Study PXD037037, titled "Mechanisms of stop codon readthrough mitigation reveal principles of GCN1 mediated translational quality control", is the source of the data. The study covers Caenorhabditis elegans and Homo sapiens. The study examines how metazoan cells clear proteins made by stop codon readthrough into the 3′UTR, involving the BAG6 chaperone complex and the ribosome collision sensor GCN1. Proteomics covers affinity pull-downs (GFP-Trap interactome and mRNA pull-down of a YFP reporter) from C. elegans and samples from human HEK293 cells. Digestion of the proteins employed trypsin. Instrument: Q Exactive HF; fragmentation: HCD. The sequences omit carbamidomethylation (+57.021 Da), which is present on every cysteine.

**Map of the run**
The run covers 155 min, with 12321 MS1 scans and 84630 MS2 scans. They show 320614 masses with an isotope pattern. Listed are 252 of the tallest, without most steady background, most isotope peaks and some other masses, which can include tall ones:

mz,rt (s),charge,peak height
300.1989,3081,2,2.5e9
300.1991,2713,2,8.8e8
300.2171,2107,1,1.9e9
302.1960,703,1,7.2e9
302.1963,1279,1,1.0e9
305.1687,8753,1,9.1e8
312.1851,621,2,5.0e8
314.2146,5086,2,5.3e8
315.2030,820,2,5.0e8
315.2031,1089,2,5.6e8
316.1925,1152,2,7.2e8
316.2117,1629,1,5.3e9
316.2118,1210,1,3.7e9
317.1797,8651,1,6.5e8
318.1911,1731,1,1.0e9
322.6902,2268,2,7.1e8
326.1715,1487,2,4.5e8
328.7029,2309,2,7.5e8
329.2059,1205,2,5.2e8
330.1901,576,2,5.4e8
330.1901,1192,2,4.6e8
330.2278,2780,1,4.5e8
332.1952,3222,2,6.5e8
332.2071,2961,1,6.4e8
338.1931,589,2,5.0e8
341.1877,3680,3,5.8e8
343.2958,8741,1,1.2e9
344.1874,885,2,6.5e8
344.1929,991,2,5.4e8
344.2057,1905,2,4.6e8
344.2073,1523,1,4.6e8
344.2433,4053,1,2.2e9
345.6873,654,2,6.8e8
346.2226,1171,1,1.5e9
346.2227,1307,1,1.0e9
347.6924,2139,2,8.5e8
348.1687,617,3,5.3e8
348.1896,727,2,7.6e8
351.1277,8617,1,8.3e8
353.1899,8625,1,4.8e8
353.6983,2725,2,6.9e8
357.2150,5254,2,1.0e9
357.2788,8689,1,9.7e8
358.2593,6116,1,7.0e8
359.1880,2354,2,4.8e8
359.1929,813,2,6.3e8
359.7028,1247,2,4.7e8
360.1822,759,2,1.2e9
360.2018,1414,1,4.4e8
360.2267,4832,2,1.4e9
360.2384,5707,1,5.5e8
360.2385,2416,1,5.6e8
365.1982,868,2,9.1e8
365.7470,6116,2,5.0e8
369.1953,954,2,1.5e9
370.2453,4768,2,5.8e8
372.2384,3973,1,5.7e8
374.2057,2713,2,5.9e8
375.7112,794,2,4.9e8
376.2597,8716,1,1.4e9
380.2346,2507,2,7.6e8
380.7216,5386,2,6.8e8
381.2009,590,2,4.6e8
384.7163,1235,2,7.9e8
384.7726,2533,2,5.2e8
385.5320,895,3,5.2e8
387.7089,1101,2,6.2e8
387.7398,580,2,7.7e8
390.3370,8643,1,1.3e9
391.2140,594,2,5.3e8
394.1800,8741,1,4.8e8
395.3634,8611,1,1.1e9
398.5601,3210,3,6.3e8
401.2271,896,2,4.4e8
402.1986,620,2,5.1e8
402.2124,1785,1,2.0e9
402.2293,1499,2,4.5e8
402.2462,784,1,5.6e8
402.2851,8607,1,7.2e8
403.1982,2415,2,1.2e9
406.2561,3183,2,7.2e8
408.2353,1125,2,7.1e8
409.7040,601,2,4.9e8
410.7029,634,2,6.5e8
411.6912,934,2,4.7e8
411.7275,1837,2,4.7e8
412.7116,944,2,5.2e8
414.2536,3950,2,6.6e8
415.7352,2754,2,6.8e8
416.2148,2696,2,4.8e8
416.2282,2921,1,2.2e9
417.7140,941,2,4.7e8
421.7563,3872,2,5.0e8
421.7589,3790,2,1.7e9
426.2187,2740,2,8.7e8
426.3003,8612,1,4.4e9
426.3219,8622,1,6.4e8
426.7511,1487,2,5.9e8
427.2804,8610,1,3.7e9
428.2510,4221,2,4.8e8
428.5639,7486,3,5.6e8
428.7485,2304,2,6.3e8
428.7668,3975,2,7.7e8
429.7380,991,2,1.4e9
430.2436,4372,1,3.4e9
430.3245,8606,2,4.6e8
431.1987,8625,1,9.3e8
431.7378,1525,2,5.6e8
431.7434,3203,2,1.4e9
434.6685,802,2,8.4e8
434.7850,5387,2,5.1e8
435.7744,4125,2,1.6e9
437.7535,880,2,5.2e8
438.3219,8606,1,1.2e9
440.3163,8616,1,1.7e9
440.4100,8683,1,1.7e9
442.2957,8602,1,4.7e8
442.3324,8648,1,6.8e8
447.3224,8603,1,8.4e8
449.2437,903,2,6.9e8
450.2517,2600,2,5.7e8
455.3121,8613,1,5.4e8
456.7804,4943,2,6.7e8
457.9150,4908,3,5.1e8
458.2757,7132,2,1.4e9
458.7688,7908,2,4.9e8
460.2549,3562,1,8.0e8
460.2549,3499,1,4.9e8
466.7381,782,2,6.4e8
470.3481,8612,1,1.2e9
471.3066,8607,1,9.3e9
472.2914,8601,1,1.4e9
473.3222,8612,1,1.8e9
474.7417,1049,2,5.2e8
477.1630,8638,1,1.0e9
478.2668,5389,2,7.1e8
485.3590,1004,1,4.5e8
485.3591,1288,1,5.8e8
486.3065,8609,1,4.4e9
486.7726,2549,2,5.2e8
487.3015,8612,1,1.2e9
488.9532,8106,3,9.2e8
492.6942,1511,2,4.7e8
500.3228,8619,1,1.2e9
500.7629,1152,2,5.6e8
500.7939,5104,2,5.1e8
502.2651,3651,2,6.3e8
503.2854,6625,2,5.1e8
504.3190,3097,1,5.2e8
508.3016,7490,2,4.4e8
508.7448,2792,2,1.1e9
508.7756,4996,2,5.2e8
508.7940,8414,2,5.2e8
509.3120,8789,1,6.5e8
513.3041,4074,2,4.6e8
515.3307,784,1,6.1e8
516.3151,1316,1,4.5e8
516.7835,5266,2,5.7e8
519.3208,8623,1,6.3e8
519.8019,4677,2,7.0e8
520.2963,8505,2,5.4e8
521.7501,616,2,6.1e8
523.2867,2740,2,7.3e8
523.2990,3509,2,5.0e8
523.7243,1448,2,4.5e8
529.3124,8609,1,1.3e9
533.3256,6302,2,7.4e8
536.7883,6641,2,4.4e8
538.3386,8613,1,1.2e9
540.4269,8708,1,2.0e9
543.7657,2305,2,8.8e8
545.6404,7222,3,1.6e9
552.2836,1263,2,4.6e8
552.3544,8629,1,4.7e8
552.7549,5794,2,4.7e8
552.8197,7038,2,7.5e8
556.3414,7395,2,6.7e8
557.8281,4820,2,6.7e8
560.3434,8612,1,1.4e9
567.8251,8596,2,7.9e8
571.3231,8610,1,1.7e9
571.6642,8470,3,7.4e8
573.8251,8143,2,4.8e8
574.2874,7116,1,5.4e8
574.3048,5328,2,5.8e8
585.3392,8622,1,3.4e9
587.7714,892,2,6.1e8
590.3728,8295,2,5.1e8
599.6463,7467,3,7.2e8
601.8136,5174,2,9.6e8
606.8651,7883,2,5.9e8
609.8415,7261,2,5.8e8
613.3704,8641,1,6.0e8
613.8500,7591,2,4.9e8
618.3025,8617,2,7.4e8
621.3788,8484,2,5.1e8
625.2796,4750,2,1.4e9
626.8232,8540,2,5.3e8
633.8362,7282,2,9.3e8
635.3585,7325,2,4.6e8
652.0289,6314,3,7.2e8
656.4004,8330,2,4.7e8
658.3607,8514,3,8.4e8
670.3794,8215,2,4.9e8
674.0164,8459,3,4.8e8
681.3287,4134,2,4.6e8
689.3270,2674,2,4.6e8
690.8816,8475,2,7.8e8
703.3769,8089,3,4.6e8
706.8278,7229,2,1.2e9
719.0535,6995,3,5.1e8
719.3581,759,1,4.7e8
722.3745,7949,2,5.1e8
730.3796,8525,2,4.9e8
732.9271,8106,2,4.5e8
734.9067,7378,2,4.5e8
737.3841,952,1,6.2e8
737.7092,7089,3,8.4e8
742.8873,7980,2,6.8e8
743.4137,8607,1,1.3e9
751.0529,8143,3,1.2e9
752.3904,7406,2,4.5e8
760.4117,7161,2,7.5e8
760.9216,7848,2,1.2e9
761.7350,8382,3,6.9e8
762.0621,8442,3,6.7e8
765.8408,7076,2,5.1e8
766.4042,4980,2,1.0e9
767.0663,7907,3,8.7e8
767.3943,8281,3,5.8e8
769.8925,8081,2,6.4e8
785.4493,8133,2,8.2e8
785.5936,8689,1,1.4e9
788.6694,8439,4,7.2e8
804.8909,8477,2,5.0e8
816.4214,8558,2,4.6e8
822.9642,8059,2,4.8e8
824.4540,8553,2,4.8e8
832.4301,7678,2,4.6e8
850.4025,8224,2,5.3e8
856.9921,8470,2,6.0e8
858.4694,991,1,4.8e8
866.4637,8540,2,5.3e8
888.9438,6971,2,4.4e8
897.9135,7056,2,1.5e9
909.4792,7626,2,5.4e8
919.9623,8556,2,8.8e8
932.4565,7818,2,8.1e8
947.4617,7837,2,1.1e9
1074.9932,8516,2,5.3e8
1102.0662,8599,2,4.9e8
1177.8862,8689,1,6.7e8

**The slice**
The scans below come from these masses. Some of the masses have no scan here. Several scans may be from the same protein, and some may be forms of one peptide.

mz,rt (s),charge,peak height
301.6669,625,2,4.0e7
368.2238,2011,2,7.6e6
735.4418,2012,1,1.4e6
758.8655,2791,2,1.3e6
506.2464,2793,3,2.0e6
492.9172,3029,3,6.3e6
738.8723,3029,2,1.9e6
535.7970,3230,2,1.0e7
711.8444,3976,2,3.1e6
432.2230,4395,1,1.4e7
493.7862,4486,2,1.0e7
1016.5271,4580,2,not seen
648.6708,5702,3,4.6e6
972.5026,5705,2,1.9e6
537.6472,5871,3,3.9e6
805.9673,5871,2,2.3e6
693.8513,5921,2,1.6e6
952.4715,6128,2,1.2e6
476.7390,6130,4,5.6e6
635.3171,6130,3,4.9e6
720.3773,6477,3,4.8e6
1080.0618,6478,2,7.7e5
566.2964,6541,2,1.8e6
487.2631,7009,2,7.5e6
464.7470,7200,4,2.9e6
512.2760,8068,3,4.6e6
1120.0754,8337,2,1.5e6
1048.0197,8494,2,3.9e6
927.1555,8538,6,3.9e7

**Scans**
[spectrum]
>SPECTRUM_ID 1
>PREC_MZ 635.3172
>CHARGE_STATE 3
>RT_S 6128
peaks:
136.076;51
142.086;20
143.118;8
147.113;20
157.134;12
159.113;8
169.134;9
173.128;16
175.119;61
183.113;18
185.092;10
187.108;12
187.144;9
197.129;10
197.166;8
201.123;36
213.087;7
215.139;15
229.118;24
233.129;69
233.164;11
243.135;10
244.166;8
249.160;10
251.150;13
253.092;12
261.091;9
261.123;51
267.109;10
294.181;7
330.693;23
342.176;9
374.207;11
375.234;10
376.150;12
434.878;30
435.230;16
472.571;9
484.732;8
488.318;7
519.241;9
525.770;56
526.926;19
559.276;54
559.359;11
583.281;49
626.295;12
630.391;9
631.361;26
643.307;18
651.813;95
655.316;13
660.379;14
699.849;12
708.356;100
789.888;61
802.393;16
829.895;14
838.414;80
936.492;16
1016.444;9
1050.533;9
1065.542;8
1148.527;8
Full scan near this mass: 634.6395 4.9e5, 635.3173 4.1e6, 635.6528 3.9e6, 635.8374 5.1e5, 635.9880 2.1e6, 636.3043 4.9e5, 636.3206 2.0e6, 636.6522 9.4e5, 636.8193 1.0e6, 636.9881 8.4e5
Assignment: IDPYLHDFQDEISRR (0.99)
Fragment annotation:
- y1, 175.119
- y5, 660.379
- y5++, 330.693
- y8, 1050.533
- y8++, 525.770
- y9++, 583.281
- y10++, 651.813
- y11++, 708.356
- y12++, 789.888
- y12+++, 526.926
- y13++, 838.414
- y13+++, 559.276
- b2, 229.118
- y9-NH3, 1148.527
- y11-NH3++, 699.849
- y13-NH3++, 829.895
- a2, 201.123
- int. DP-CO, 185.092
- int. DP, 213.087
- int. EI-CO, 215.139
- int. PY-CO, 233.129
- int. EI, 243.135
- int. LH, 251.150
- int. HD, 253.092
- int. PY, 261.123
- int. PYL, 374.207
- int. DPY, 376.150
- int. PYLHD, 626.295
- Imm-Y, 136.076

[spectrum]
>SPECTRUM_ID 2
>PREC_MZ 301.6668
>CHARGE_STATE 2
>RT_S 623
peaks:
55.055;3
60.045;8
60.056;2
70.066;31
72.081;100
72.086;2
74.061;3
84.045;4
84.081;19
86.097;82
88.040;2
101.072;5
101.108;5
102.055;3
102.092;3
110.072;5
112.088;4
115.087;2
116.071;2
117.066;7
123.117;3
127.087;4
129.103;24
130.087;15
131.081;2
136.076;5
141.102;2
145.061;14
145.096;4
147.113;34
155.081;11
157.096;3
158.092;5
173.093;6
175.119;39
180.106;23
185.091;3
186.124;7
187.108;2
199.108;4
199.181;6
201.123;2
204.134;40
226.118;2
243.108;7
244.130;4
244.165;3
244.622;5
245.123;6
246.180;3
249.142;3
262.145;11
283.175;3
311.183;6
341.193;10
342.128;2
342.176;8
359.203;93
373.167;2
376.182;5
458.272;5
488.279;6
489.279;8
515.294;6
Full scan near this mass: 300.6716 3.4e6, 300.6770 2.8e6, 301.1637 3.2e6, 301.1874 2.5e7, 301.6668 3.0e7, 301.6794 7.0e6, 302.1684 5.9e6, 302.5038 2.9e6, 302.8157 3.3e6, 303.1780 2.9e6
Assignment: unknown

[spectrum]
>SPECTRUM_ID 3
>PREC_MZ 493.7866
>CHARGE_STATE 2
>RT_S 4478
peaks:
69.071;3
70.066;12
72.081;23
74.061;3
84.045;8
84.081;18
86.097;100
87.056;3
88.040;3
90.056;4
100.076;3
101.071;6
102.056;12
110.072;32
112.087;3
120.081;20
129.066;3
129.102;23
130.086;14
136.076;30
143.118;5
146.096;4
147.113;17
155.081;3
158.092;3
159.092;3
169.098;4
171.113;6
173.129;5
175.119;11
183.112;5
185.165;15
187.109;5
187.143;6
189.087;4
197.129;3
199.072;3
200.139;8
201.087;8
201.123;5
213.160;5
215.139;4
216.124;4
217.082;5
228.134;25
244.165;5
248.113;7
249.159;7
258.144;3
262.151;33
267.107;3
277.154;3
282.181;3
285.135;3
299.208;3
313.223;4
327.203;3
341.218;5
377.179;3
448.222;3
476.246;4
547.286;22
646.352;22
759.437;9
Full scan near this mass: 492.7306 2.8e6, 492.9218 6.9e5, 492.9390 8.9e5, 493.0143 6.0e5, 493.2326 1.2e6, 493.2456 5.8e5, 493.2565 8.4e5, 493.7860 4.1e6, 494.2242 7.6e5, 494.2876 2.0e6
Assignment: GGIIVAVDSR (0.99)
Fragment annotation:
- y1, 175.119
- y2, 262.151
- y3, 377.179
- y4, 476.246
- y5, 547.286
- y6, 646.352
- y7, 759.437
- b3, 228.134
- b4, 341.218
- y1-NH3, 158.092
- a2, 87.056
- a3, 200.139
- a4, 313.223
- int. GI-CO, 143.118
- int. GI, 171.113
- int. IV-CO, 185.165
- int. IV, 213.160
- Imm-V, 72.081
- Imm-L/I, 86.097
- Imm-D, 88.040
- Imm-R-NH3, 112.087

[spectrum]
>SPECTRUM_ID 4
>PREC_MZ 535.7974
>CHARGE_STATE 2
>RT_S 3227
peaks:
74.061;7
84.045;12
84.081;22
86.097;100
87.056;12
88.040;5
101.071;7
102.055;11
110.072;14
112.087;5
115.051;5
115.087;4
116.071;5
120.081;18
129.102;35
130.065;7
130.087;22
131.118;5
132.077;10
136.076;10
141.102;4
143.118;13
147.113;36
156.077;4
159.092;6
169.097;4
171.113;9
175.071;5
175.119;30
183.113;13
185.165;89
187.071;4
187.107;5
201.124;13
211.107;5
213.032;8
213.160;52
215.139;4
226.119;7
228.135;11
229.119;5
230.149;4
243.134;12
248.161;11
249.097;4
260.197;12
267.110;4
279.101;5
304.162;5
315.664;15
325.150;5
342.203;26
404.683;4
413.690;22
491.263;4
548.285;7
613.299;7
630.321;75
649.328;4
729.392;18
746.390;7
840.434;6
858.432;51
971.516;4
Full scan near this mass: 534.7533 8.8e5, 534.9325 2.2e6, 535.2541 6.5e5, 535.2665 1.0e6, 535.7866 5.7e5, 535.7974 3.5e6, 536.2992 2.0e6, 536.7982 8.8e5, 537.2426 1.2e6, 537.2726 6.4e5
Assignment: VLEVPQTER (0.50); else VIEVPQTER (0.50)
Fragment annotation (top candidate):
- y1, 175.119
- y2, 304.162
- y5, 630.321
- y5++, 315.664
- y6, 729.392
- y7, 858.432
- y8, 971.516
- b2, 213.160
- b3, 342.203
- y5-NH3, 613.299
- a2, 185.165
- int. EV-CO, 201.124
- int. EV-H2O, 211.107
- int. LE-CO, 215.139
- int. PQ, 226.119
- int. EV, 229.119
- int. LE, 243.134
- Imm-T, 74.061
- Imm-E-H2O, 84.045
- Imm-L/I, 86.097
- Imm-Q, 101.071
- Imm-E, 102.055
- Imm-R-NH3, 112.087

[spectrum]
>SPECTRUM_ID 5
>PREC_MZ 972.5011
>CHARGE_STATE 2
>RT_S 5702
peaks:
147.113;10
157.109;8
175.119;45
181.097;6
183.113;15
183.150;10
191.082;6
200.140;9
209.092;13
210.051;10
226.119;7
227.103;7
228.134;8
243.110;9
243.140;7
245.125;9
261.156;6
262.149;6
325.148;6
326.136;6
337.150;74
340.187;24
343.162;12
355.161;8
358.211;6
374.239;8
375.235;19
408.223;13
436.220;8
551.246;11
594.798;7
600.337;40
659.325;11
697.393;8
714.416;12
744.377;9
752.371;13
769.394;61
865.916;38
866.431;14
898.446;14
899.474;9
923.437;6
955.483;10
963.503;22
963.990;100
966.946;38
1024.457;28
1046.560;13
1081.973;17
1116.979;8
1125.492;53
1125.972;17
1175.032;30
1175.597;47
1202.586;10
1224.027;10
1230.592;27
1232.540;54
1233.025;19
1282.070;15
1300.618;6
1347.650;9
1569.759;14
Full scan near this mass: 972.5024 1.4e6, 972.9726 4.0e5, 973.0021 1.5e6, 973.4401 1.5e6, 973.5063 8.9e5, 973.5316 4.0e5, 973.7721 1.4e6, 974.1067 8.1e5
Assignment: RVQNVGDEFGQPIEISR (0.90)
Fragment annotation:
- y1, 175.119
- y2, 262.149
- y3, 375.235
- y6, 714.416
- y9, 1046.560
- y10, 1175.597
- y12, 1347.650
- b7, 769.394
- b8, 898.446
- b11, 1230.592
- b14, 1569.759
- y1-H2O, 157.109
- y2-NH3, 245.125
- y3-NH3, 358.211
- y5-NH3, 600.337
- y6-NH3, 697.393
- b7-NH3, 752.371
- a11, 1202.586
- prec-H2O++, 963.503
- prec-NH3++, 963.990
- int. PIE, 340.187

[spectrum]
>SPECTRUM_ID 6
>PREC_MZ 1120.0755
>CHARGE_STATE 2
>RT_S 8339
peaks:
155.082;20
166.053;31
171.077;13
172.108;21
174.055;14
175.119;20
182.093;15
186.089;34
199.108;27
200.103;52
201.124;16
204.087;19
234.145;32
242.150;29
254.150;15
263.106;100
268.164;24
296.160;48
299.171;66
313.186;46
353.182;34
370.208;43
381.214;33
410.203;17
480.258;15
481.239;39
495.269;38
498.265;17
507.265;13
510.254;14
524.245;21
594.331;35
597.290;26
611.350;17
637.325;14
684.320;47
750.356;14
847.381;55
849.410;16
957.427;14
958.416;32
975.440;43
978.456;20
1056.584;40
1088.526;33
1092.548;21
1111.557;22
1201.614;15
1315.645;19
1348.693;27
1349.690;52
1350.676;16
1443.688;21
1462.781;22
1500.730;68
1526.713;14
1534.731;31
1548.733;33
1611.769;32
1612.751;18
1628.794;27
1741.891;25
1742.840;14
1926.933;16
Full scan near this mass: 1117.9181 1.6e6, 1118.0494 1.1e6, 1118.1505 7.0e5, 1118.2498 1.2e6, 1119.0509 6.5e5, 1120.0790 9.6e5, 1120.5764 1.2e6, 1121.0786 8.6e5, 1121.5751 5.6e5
Assignment: QAIGQLQGGANLIQYSSEFSK (0.99)
Fragment annotation:
- y2, 234.145
- y3, 381.214
- y4, 510.254
- y5, 597.290
- y6, 684.320
- y7, 847.381
- y8, 975.440
- y9, 1088.526
- y10, 1201.614
- y11, 1315.645
- y14, 1500.730
- y15, 1628.794
- y16, 1741.891
- y18, 1926.933
- b2, 200.103
- b3, 313.186
- b4, 370.208
- b5, 498.265
- b6, 611.350
- y8-H2O, 957.427
- y8-NH3, 958.416
- y15-NH3, 1611.769
- b2-H2O, 182.093
- b3-NH3, 296.160
- b4-NH3, 353.182
- b5-H2O, 480.258
- b5-NH3, 481.239
- b6-NH3, 594.331
- a2, 172.108
- prec-NH3++, 1111.557
- int. GQ, 186.089
- int. QL, 242.150
- int. IGQ, 299.171

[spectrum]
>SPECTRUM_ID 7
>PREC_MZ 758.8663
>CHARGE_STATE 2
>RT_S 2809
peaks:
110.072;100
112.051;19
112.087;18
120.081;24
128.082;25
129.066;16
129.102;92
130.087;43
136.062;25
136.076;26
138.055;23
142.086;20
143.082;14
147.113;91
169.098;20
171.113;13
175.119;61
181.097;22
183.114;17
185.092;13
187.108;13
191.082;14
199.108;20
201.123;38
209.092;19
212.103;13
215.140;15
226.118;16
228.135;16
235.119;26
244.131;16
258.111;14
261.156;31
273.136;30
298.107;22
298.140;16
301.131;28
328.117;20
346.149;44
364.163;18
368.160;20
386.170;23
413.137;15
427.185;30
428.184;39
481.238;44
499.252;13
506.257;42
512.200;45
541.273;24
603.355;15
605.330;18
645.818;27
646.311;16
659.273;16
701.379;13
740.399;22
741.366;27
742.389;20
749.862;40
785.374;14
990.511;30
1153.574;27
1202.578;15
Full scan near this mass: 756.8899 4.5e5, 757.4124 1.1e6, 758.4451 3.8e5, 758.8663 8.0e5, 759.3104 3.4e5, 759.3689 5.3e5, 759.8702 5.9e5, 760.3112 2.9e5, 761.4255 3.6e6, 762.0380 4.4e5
Assignment: EPHYTFHVGTSNK (0.99)
Fragment annotation:
- y1, 147.113
- y2, 261.156
- y5, 506.257
- y6, 605.330
- y7, 742.389
- y9, 990.511
- y10, 1153.574
- y11++, 645.818
- b3, 364.163
- y1-H2O, 129.102
- y1-NH3, 130.087
- y2-NH3, 244.131
- b2-H2O, 209.092
- b3-H2O, 346.149
- a2, 199.108
- prec-H2O++, 749.862
- Imm-H, 110.072
- Imm-F, 120.081
- Imm-Y, 136.076

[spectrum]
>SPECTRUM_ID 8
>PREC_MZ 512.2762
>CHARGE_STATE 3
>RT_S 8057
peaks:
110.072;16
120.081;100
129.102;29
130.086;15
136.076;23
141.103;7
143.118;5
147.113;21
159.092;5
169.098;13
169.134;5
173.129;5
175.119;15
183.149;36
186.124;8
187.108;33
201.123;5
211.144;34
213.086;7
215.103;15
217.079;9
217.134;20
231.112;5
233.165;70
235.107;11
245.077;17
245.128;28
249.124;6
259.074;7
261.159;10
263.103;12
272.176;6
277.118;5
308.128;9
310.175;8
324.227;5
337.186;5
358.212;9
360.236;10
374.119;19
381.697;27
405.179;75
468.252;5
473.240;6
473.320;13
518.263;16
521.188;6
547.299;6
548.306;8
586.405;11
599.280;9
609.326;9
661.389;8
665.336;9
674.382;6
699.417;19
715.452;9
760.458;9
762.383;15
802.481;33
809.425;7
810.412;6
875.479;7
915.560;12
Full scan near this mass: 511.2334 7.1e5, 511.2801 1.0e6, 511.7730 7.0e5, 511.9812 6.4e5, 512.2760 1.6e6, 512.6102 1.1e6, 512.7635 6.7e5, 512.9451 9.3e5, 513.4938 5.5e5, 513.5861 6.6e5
Assignment: VDEEFISEIIGRK (0.99)
Fragment annotation:
- y1, 147.113
- y3, 360.236
- y4, 473.320
- y5, 586.405
- y6, 715.452
- y7, 802.481
- y8, 915.560
- b2, 215.103
- y1-H2O, 129.102
- y1-NH3, 130.086
- a2, 187.108
- int. DEE, 374.119
- int. DEEF, 521.188
- Imm-F, 120.081

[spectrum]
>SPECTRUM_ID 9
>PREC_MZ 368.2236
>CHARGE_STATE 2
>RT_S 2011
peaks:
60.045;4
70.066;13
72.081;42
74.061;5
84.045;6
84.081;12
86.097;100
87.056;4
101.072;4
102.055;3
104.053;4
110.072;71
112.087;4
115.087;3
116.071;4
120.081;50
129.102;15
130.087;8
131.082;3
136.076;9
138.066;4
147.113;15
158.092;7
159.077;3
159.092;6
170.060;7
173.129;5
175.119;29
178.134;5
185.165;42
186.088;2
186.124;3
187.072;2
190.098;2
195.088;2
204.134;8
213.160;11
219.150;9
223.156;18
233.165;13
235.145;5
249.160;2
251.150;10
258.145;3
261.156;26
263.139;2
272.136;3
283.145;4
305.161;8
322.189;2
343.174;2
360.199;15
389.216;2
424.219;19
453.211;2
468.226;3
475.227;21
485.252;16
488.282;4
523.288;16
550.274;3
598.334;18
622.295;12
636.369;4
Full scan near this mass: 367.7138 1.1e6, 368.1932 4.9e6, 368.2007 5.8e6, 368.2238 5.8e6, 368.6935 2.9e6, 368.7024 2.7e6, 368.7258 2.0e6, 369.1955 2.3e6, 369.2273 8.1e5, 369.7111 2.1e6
Assignment: VIVYGGK (0.99)
Fragment annotation:
- y1, 147.113
- y2, 204.134
- y3, 261.156
- y4, 424.219
- y5, 523.288
- y6, 636.369
- b2, 213.160
- y1-H2O, 129.102
- y1-NH3, 130.087
- y2-H2O, 186.124
- a2, 185.165
- Imm-V, 72.081
- Imm-K-NH3, 84.081
- Imm-L/I, 86.097
- Imm-Y, 136.076

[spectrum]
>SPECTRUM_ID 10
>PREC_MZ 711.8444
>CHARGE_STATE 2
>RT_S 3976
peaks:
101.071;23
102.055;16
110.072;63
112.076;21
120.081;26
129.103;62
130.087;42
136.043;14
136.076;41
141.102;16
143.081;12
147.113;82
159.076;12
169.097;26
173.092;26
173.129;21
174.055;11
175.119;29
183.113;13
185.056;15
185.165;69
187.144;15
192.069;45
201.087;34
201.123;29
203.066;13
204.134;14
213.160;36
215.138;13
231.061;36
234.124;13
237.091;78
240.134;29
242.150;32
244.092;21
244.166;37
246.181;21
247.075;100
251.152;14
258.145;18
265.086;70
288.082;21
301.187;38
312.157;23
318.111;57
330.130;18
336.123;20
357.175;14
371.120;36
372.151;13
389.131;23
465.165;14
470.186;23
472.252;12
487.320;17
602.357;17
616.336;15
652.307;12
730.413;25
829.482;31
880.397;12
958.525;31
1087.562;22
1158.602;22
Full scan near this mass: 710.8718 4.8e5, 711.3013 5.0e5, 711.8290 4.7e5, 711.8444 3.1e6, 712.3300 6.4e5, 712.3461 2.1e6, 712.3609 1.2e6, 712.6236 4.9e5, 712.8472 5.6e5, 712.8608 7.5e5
Assignment: M(+31.99)TAEEVQDQIVK (0.85)
Fragment annotation:
- y1, 147.113
- y2, 246.181
- y4, 487.320
- y5, 602.357
- y6, 730.413
- y7, 829.482
- y8, 958.525
- y9, 1087.562
- y10, 1158.602
- b2, 265.086
- b3, 336.123
- b4, 465.165
- y1-H2O, 129.103
- y1-NH3, 130.087
- b2-H2O, 247.075
- b3-H2O, 318.111
- a1, 136.043
- a2, 237.091
- int. AEE, 330.130
- int. EVQ, 357.175
- int. QDQ, 372.151
- Imm-Q, 101.071
- Imm-E, 102.055

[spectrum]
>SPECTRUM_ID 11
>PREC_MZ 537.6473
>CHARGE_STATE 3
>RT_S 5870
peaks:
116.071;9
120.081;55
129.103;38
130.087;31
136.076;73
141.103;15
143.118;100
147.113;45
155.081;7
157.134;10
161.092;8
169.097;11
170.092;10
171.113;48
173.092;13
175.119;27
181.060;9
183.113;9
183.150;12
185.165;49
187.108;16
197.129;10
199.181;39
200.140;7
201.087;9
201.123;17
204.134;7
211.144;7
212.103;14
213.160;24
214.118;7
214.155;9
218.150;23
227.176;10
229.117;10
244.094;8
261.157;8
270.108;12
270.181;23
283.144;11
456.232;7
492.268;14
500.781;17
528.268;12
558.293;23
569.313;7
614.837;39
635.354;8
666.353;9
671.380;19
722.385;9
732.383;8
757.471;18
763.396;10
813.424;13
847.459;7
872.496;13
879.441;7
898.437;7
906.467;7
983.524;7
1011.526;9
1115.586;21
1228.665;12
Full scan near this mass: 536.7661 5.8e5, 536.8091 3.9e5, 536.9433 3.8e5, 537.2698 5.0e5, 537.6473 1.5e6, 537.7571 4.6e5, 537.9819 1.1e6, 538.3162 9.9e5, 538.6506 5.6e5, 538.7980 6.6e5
Assignment: GIVILDQDGNRVLAK (0.99)
Fragment annotation:
- y1, 147.113
- y2, 218.150
- y7, 757.471
- y8, 872.496
- y9++, 500.781
- y10, 1115.586
- y10++, 558.293
- y11, 1228.665
- y11++, 614.837
- y12++, 671.380
- b2, 171.113
- b3, 270.181
- y1-H2O, 129.103
- y1-NH3, 130.087
- y2-H2O, 200.140
- y2-NH3, 201.123
- y9-NH3, 983.524
- y9-NH3++, 492.268
- a2, 143.118
- int. IV-CO, 185.165
- int. IL-CO, 199.181
- int. IV, 213.160
- int. IL, 227.176
- int. LD, 229.117
- int. DQ, 244.094

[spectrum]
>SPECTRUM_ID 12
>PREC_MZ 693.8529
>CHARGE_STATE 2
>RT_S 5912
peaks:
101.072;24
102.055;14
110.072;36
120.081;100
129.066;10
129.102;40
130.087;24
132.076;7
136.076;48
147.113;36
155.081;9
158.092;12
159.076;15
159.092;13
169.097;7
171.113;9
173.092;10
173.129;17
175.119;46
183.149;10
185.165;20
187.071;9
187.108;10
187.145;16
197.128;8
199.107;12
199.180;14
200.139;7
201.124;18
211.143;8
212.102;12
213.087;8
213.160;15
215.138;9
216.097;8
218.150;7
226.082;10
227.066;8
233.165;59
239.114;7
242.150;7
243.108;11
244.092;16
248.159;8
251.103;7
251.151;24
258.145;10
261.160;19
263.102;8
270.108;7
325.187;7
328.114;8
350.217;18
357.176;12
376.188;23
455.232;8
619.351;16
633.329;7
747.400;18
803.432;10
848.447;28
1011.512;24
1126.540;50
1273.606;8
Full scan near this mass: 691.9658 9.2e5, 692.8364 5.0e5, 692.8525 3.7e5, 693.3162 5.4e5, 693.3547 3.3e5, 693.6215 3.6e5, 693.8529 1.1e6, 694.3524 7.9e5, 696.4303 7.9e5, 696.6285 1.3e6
Assignment: LFDYTQTETLR (0.99)
Fragment annotation:
- y1, 175.119
- y6, 747.400
- y7, 848.447
- y8, 1011.512
- y9, 1126.540
- y10, 1273.606
- b2, 261.160
- b3, 376.188
- y1-NH3, 158.092
- a2, 233.165
- int. TL-CO, 187.145
- int. TL-H2O, 197.128
- int. TL, 215.138
- int. FD, 263.102
- Imm-Q, 101.072
- Imm-E, 102.055
- Imm-F, 120.081
- Imm-Y, 136.076

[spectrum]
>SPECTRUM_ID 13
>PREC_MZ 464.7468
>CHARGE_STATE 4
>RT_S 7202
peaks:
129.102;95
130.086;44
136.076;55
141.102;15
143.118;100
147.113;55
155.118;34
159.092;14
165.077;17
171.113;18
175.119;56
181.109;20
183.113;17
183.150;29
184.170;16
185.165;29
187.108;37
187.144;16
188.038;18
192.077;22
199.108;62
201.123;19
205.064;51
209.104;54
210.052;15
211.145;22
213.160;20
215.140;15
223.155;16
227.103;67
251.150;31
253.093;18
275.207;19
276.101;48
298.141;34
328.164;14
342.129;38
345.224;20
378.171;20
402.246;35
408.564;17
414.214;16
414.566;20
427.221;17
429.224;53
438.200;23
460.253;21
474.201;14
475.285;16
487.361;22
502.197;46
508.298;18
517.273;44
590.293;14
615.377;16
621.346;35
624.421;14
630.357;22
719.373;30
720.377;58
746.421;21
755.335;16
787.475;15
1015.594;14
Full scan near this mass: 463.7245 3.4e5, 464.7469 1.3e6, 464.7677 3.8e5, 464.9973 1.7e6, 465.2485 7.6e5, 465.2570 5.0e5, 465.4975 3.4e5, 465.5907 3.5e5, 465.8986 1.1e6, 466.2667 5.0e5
Assignment: GM(+15.99)APELPEDLYHLVKK (0.99)
Fragment annotation:
- y1, 147.113
- y2, 275.207
- y4, 487.361
- y5, 624.421
- y6, 787.475
- y8, 1015.594
- y8++, 508.298
- y10++, 621.346
- y10+++, 414.566
- b2, 205.064
- b3, 276.101
- b5, 502.197
- y1-H2O, 129.102
- y1-NH3, 130.086
- b5-CH4SO, 438.200
- a5, 474.201
- int. APE, 298.141
- int. PED, 342.129
- int. LYH, 414.214
- int. PEDLYH, 755.335
- Imm-Y, 136.076

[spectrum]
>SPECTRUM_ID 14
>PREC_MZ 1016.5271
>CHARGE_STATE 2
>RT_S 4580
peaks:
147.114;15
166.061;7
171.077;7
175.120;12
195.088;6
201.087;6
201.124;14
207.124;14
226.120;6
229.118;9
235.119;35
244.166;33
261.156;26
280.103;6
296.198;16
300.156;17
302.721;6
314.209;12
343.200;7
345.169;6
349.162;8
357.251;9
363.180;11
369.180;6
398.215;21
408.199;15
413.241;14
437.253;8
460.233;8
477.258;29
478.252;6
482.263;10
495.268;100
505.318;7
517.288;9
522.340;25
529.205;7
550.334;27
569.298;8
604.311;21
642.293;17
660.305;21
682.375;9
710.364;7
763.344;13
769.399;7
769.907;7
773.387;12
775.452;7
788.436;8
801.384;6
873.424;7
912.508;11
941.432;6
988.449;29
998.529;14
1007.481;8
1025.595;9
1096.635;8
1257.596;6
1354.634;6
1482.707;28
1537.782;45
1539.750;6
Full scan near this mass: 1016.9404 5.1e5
Assignment: LSLVHPQHIAYYDPHGGK (0.99)
Fragment annotation:
- y1, 147.114
- y3, 261.156
- y4, 398.215
- y5, 495.268
- y11, 1257.596
- y13, 1482.707
- b2, 201.124
- b3, 314.209
- b5, 550.334
- b7, 775.452
- b8, 912.508
- b9, 1025.595
- b10, 1096.635
- b13, 1537.782
- b13++, 769.399
- y14-H2O++, 801.384
- b3-H2O, 296.198
- a5, 522.340
- int. PHGG, 349.162
- int. HPQ, 363.180
- int. SLVH, 437.253
- int. PQHIAY, 710.364
- b13++ iso1, 769.907

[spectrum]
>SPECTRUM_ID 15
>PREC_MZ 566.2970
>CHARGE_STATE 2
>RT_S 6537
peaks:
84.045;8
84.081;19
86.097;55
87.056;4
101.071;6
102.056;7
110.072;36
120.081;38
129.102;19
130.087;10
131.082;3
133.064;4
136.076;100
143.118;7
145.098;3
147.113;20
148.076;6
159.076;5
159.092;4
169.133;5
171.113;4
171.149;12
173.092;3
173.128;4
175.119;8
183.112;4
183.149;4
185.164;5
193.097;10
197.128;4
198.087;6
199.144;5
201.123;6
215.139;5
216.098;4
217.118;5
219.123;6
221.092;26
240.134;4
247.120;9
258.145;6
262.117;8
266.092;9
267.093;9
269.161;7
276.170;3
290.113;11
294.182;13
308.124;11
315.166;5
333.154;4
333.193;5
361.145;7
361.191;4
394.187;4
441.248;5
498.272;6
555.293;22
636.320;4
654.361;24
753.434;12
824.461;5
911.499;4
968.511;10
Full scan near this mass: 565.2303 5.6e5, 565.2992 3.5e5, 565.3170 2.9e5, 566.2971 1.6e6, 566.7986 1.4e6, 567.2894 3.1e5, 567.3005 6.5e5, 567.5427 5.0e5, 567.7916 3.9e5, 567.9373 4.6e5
Assignment: YGSAVVGGFFK (0.99)
Fragment annotation:
- y1, 147.113
- y2, 294.182
- y3, 441.248
- y4, 498.272
- y5, 555.293
- y6, 654.361
- y7, 753.434
- y8, 824.461
- y9, 911.499
- y10, 968.511
- b2, 221.092
- b3, 308.124
- y1-H2O, 129.102
- y1-NH3, 130.087
- y2-H2O, 276.170
- b3-H2O, 290.113
- a2, 193.097
- int. SA-CO, 131.082
- int. AV-CO, 143.118
- int. SA, 159.076
- int. AV, 171.113
- int. VV-CO, 171.149
- int. GSA-H2O, 198.087
- int. VV, 199.144
- int. GSA, 216.098
- int. SAV-H2O, 240.134
- int. SAV, 258.145
- int. GGF, 262.117
- int. GSAV, 315.166
- Imm-K-NH3, 84.081
- Imm-F, 120.081
- Imm-Y, 136.076

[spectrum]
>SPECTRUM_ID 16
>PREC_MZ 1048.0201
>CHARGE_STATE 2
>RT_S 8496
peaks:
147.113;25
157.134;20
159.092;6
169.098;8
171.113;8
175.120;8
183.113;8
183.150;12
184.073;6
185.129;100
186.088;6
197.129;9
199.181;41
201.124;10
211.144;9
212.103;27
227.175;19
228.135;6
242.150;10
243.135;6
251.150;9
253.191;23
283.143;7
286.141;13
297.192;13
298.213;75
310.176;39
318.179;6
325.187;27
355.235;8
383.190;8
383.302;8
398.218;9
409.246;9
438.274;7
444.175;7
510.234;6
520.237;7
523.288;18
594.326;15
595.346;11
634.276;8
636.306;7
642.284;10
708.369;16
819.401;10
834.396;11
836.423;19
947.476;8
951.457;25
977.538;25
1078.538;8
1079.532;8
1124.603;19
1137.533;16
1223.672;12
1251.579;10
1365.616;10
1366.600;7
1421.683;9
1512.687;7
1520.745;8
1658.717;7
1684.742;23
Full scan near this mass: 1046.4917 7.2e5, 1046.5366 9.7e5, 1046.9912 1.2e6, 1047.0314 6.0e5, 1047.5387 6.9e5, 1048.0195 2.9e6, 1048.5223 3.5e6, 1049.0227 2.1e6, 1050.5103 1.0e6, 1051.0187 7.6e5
Assignment: LALIGDFNNWDQNANVYK (0.99)
Fragment annotation:
- y1, 147.113
- y2, 310.176
- y3, 409.246
- y4, 523.288
- y5, 594.326
- y6, 708.369
- y7, 836.423
- y8, 951.457
- y9, 1137.533
- y10, 1251.579
- y11, 1365.616
- y12, 1512.687
- y14, 1684.742
- b2, 185.129
- b3, 298.213
- y7-NH3, 819.401
- a2, 157.134
- int. IG, 171.113
- int. NA, 186.088
- int. IGD, 286.141
- int. ALIG, 355.235
- Imm-W, 159.092
Probable co-eluting peptide: LIESNDTVVFPEGVTFTVK/2 at m/z 1048.05, with b2 227.175, y5 595.346, y9 977.538, y10 1124.603, y11 1223.672

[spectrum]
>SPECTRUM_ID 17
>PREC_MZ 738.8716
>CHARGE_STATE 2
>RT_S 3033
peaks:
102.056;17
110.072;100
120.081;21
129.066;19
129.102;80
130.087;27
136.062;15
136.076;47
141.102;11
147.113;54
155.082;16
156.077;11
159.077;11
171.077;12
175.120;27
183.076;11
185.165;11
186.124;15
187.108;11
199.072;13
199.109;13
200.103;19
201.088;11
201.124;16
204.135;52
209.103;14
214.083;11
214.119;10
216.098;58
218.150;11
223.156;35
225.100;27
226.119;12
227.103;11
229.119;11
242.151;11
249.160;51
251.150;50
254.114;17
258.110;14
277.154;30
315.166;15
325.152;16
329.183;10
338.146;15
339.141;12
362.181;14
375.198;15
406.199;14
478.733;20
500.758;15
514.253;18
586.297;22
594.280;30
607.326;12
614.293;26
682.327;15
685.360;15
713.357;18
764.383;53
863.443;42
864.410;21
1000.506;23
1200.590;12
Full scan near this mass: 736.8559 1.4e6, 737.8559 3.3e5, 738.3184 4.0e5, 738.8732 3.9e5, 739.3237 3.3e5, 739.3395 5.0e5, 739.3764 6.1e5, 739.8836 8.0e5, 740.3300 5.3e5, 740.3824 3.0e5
Assignment: IYEAHVGISSSEGK (0.99)
Fragment annotation:
- y1, 147.113
- y2, 204.135
- y6, 594.280
- y8, 764.383
- y9, 863.443
- y10, 1000.506
- y10++, 500.758
- y12, 1200.590
- y13++, 682.327
- b2, 277.154
- b3, 406.199
- b5, 614.293
- b6, 713.357
- y1-H2O, 129.102
- y1-NH3, 130.087
- y2-H2O, 186.124
- y2-NH3, 187.108
- y3-H2O, 315.166
- a2, 249.160
- a5, 586.297
- int. EA-H2O, 183.076
- int. EA, 201.088
- int. IS, 201.124
- int. AH, 209.103
- int. EAH, 338.146
- Imm-E, 102.056
- Imm-H, 110.072
- Imm-Y, 136.076

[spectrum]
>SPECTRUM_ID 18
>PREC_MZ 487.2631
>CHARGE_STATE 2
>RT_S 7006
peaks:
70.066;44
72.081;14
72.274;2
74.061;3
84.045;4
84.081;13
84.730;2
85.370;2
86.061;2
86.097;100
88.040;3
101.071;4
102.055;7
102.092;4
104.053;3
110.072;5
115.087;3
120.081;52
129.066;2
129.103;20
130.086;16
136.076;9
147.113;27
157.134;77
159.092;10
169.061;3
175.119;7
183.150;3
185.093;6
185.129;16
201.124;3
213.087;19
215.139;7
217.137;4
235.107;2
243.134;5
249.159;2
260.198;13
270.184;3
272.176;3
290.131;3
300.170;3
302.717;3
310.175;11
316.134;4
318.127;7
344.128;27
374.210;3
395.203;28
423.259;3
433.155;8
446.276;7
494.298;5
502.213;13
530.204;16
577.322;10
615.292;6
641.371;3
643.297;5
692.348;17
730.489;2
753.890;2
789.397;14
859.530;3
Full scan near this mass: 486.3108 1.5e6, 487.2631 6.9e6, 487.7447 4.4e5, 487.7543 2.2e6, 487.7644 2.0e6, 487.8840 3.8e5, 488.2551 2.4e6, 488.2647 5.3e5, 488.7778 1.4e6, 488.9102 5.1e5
Assignment: ALPDMWIK (0.99)
Fragment annotation:
- y1, 147.113
- y2, 260.198
- y3, 446.276
- y4, 577.322
- y5, 692.348
- y6, 789.397
- y6++, 395.203
- b2, 185.129
- y1-H2O, 129.103
- y1-NH3, 130.086
- a2, 157.134
- int. PD-CO, 185.093
- int. PD, 213.087
- int. WI-CO, 272.176
- int. MW-CO, 290.131
- int. WI, 300.170
- int. MW, 318.127
- int. PDM, 344.128
- int. DMW, 433.155
- int. PDMW, 530.204
- int. PDMWI, 643.297
- Imm-P, 70.066
- Imm-K-NH3, 84.081
- Imm-L/I, 86.097
- Imm-D, 88.040
- Imm-M, 104.053
- Imm-W, 159.092

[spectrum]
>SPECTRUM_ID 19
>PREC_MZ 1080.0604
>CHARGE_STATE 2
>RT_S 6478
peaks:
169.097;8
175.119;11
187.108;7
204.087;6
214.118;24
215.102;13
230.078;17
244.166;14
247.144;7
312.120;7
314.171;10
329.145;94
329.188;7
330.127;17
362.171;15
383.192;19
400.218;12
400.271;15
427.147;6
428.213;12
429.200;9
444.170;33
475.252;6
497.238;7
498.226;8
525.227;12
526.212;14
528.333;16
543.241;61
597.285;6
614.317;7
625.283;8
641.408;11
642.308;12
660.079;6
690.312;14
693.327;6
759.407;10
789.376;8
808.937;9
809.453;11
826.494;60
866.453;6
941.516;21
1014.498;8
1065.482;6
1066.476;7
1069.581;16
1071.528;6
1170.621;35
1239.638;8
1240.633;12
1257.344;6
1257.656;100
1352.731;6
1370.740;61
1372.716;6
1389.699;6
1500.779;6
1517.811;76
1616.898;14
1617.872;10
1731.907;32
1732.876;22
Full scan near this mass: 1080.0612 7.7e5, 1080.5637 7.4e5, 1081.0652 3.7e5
Assignment: VNDVDVFLSTQDGQIQRPK (0.99)
Fragment annotation:
- y2, 244.166
- y3, 400.271
- y4, 528.333
- y5, 641.408
- y7, 826.494
- y8, 941.516
- y9, 1069.581
- y10, 1170.621
- y11, 1257.656
- y12, 1370.740
- y13, 1517.811
- y13++, 759.407
- y14++, 808.937
- y15, 1731.907
- y15++, 866.453
- b2, 214.118
- b3, 329.145
- b4, 428.213
- b5, 543.241
- b6, 642.308
- b7, 789.376
- y7-NH3, 809.453
- y11-H2O, 1239.638
- y11-NH3, 1240.633
- y12-H2O, 1352.731
- y13-NH3, 1500.779
- b3-NH3, 312.120
- b5-H2O, 525.227
- b5-NH3, 526.212
- b6-NH3, 625.283
- a4, 400.218
- a6, 614.317
- int. DV-CO, 187.108
- int. DV, 215.102
- int. ND, 230.078
- int. VF, 247.144
- int. VDV, 314.171
- int. DVD, 330.127
- int. DVF, 362.171
- int. DVDV, 429.200
- int. NDVD, 444.170
- int. DVFL, 475.252

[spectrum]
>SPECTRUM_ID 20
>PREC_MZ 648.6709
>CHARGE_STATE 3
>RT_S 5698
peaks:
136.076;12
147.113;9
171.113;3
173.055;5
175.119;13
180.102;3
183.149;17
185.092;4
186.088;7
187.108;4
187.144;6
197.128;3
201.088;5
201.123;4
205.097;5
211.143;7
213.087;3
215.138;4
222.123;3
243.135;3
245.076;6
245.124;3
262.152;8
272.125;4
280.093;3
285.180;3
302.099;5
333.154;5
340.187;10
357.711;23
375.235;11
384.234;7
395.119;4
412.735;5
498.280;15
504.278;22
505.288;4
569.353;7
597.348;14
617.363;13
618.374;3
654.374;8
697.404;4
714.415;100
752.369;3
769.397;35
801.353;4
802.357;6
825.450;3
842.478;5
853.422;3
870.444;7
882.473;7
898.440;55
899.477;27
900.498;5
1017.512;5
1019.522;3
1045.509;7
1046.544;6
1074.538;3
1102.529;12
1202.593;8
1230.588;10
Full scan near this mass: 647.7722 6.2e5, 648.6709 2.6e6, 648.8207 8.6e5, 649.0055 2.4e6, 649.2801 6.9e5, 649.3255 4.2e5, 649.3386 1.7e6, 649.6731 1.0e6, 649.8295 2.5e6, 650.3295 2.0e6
The same neutral mass as scan 5, at another charge and at about the same time. Shared peaks include that scan's b7, b8, b11, y1, y2, y3 and y6.
Assignment: RVQNVGDEFGQPIEISR (0.99)
Fragment annotation:
- y1, 175.119
- y2, 262.152
- y3, 375.235
- y4, 504.278
- y5, 617.363
- y6, 714.415
- y6++, 357.711
- y7, 842.478
- b3, 384.234
- b4, 498.280
- b5, 597.348
- b6, 654.374
- b7, 769.397
- b8, 898.440
- b9, 1045.509
- b10, 1102.529
- b11, 1230.588
- y2-NH3, 245.124
- y7-NH3, 825.450
- y7-H2O++, 412.735
- y8-NH3, 882.473
- b7-NH3, 752.369
- a5, 569.353
- a8, 870.444
- a9, 1017.512
- a10, 1074.538
- a11, 1202.593
- int. GD, 173.055
- int. PI-CO, 183.149
- int. GQ, 186.088
- int. IS, 201.123
- int. FG, 205.097
- int. PI, 211.143
- int. IE-CO, 215.138
- int. IE, 243.135
- int. DE, 245.076
- int. VGD, 272.125
- int. GDE, 302.099
- int. FGQ, 333.154
- int. PIE, 340.187

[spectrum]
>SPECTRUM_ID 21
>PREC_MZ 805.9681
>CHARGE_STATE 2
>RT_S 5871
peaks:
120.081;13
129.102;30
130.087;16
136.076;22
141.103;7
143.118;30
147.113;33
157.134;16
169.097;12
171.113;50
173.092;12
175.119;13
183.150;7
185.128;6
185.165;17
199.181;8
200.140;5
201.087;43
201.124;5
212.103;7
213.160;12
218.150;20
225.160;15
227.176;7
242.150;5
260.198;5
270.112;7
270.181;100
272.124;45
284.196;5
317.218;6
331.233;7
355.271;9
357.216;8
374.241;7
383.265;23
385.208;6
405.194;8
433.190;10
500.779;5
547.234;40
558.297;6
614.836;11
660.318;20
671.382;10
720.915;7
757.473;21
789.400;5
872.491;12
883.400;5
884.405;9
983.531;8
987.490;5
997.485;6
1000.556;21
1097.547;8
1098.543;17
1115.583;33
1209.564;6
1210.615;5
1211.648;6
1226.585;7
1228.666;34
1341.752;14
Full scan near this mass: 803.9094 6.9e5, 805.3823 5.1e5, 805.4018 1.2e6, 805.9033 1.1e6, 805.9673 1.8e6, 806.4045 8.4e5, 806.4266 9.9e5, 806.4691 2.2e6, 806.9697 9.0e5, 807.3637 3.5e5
Same neutral mass as scan 11, at another charge and at about the same time. Shared peaks include that scan's y7, y8, y9++, y10, y10++, y11, y11++ and y12++.
Assignment: GIVILDQDGNRVLAK (0.99)
Fragment annotation:
- y1, 147.113
- y2, 218.150
- y3, 331.233
- y7, 757.473
- y8, 872.491
- y9, 1000.556
- y9++, 500.779
- y10, 1115.583
- y10++, 558.297
- y11, 1228.666
- y11++, 614.836
- y12, 1341.752
- y12++, 671.382
- y13++, 720.915
- b2, 171.113
- b3, 270.181
- b4, 383.265
- y1-H2O, 129.102
- y1-NH3, 130.087
- y2-H2O, 200.140
- y2-NH3, 201.124
- y9-NH3, 983.531
- y10-NH3, 1098.543
- y11-NH3, 1211.648
- a2, 143.118
- a4, 355.271
- int. LA-CO, 157.134
- int. LA, 185.128
- int. IV-CO, 185.165
- int. IL-CO, 199.181
- int. IV, 213.160
- int. IL, 227.176
- int. VLA, 284.196
Probable co-eluting peptide: AEAIQTICNYEGIK/2 at m/z 805.40, with b2 201.087, y2 260.198, b3 272.124, y3 317.218, b4 385.208, y7 883.400

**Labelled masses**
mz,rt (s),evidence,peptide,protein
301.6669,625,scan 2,unlabelled,-
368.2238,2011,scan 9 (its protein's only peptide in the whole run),VIVYGGK,qdpr-1 (rests on one peptide)
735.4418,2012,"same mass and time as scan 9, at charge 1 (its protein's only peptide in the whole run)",VIVYGGK,qdpr-1 (rests on one peptide)
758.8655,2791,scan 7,EPHYTFHVGTSNK,npl-4.1 (or a close relative)
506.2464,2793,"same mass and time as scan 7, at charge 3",EPHYTFHVGTSNK,npl-4.1 (or a close relative)
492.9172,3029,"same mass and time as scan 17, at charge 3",IYEAHVGISSSEGK,"1,4-alpha-glucan branching enzyme (Q22137)"
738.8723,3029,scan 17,IYEAHVGISSSEGK,"1,4-alpha-glucan branching enzyme (Q22137)"
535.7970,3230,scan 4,VLEVPQTER (I or L uncertain),npl-4.1 (or a close relative)
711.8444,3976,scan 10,M(+31.99)TAEEVQDQIVK,rps-13
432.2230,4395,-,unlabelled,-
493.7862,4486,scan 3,GGIIVAVDSR,pbs-5
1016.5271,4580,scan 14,LSLVHPQHIAYYDPHGGK,gln-3
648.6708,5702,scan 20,RVQNVGDEFGQPIEISR,lap-2
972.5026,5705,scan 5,RVQNVGDEFGQPIEISR,lap-2
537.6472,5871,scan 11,GIVILDQDGNRVLAK,copz-1
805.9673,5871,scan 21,GIVILDQDGNRVLAK,copz-1
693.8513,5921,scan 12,LFDYTQTETLR,"1,4-alpha-glucan branching enzyme (Q22137)"
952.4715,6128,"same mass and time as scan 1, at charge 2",IDPYLHDFQDEISRR,"1,4-alpha-glucan branching enzyme (Q22137)"
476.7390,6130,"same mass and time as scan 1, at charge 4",IDPYLHDFQDEISRR,"1,4-alpha-glucan branching enzyme (Q22137)"
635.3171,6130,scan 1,IDPYLHDFQDEISRR,"1,4-alpha-glucan branching enzyme (Q22137)"
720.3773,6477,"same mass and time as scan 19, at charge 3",VNDVDVFLSTQDGQIQRPK,npl-4.1 (or a close relative)
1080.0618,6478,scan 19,VNDVDVFLSTQDGQIQRPK,npl-4.1 (or a close relative)
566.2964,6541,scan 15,YGSAVVGGFFK,lap-2
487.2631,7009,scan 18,ALPDMWIK,"1,4-alpha-glucan branching enzyme (Q22137)"
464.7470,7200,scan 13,GM(+15.99)APELPEDLYHLVKK,rps-13
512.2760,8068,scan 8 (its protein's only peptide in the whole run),VDEEFISEIIGRK,ges-1 (rests on one peptide)
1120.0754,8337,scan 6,QAIGQLQGGANLIQYSSEFSK,npl-4.1
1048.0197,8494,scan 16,LALIGDFNNWDQNANVYK,"1,4-alpha-glucan branching enzyme (Q22137)"
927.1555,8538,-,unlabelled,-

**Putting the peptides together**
- Scans 1, 12, 16, 17 and 18: 5 peptides of 1,4-alpha-glucan branching enzyme (CELE_T04A8.7, Q22137). These scans cover residues 15-29, 78-95, 180-193, 307-317 and 419-426 of its 681 residues.
- Scans 4, 6, 7 and 19: 4 peptides of Nuclear protein localization protein 4 homolog 1 (npl-4.1, H2KYU6). These scans cover residues 2-29, 364-376 and 388-408 of its 529 residues. 3 of the peptides could also come from a close relative.
- Scans 5, 15 and 20: 2 peptides of Putative aminopeptidase W07G4.4 (lap-2, Q27245). These scans cover residues 296-306 and 414-430 of its 522 residues.
- Scans 10 and 13: 2 peptides of Small ribosomal subunit protein uS15 (rps-13, P51404). These scans cover residues 28-39 and 79-94 of its 151 residues.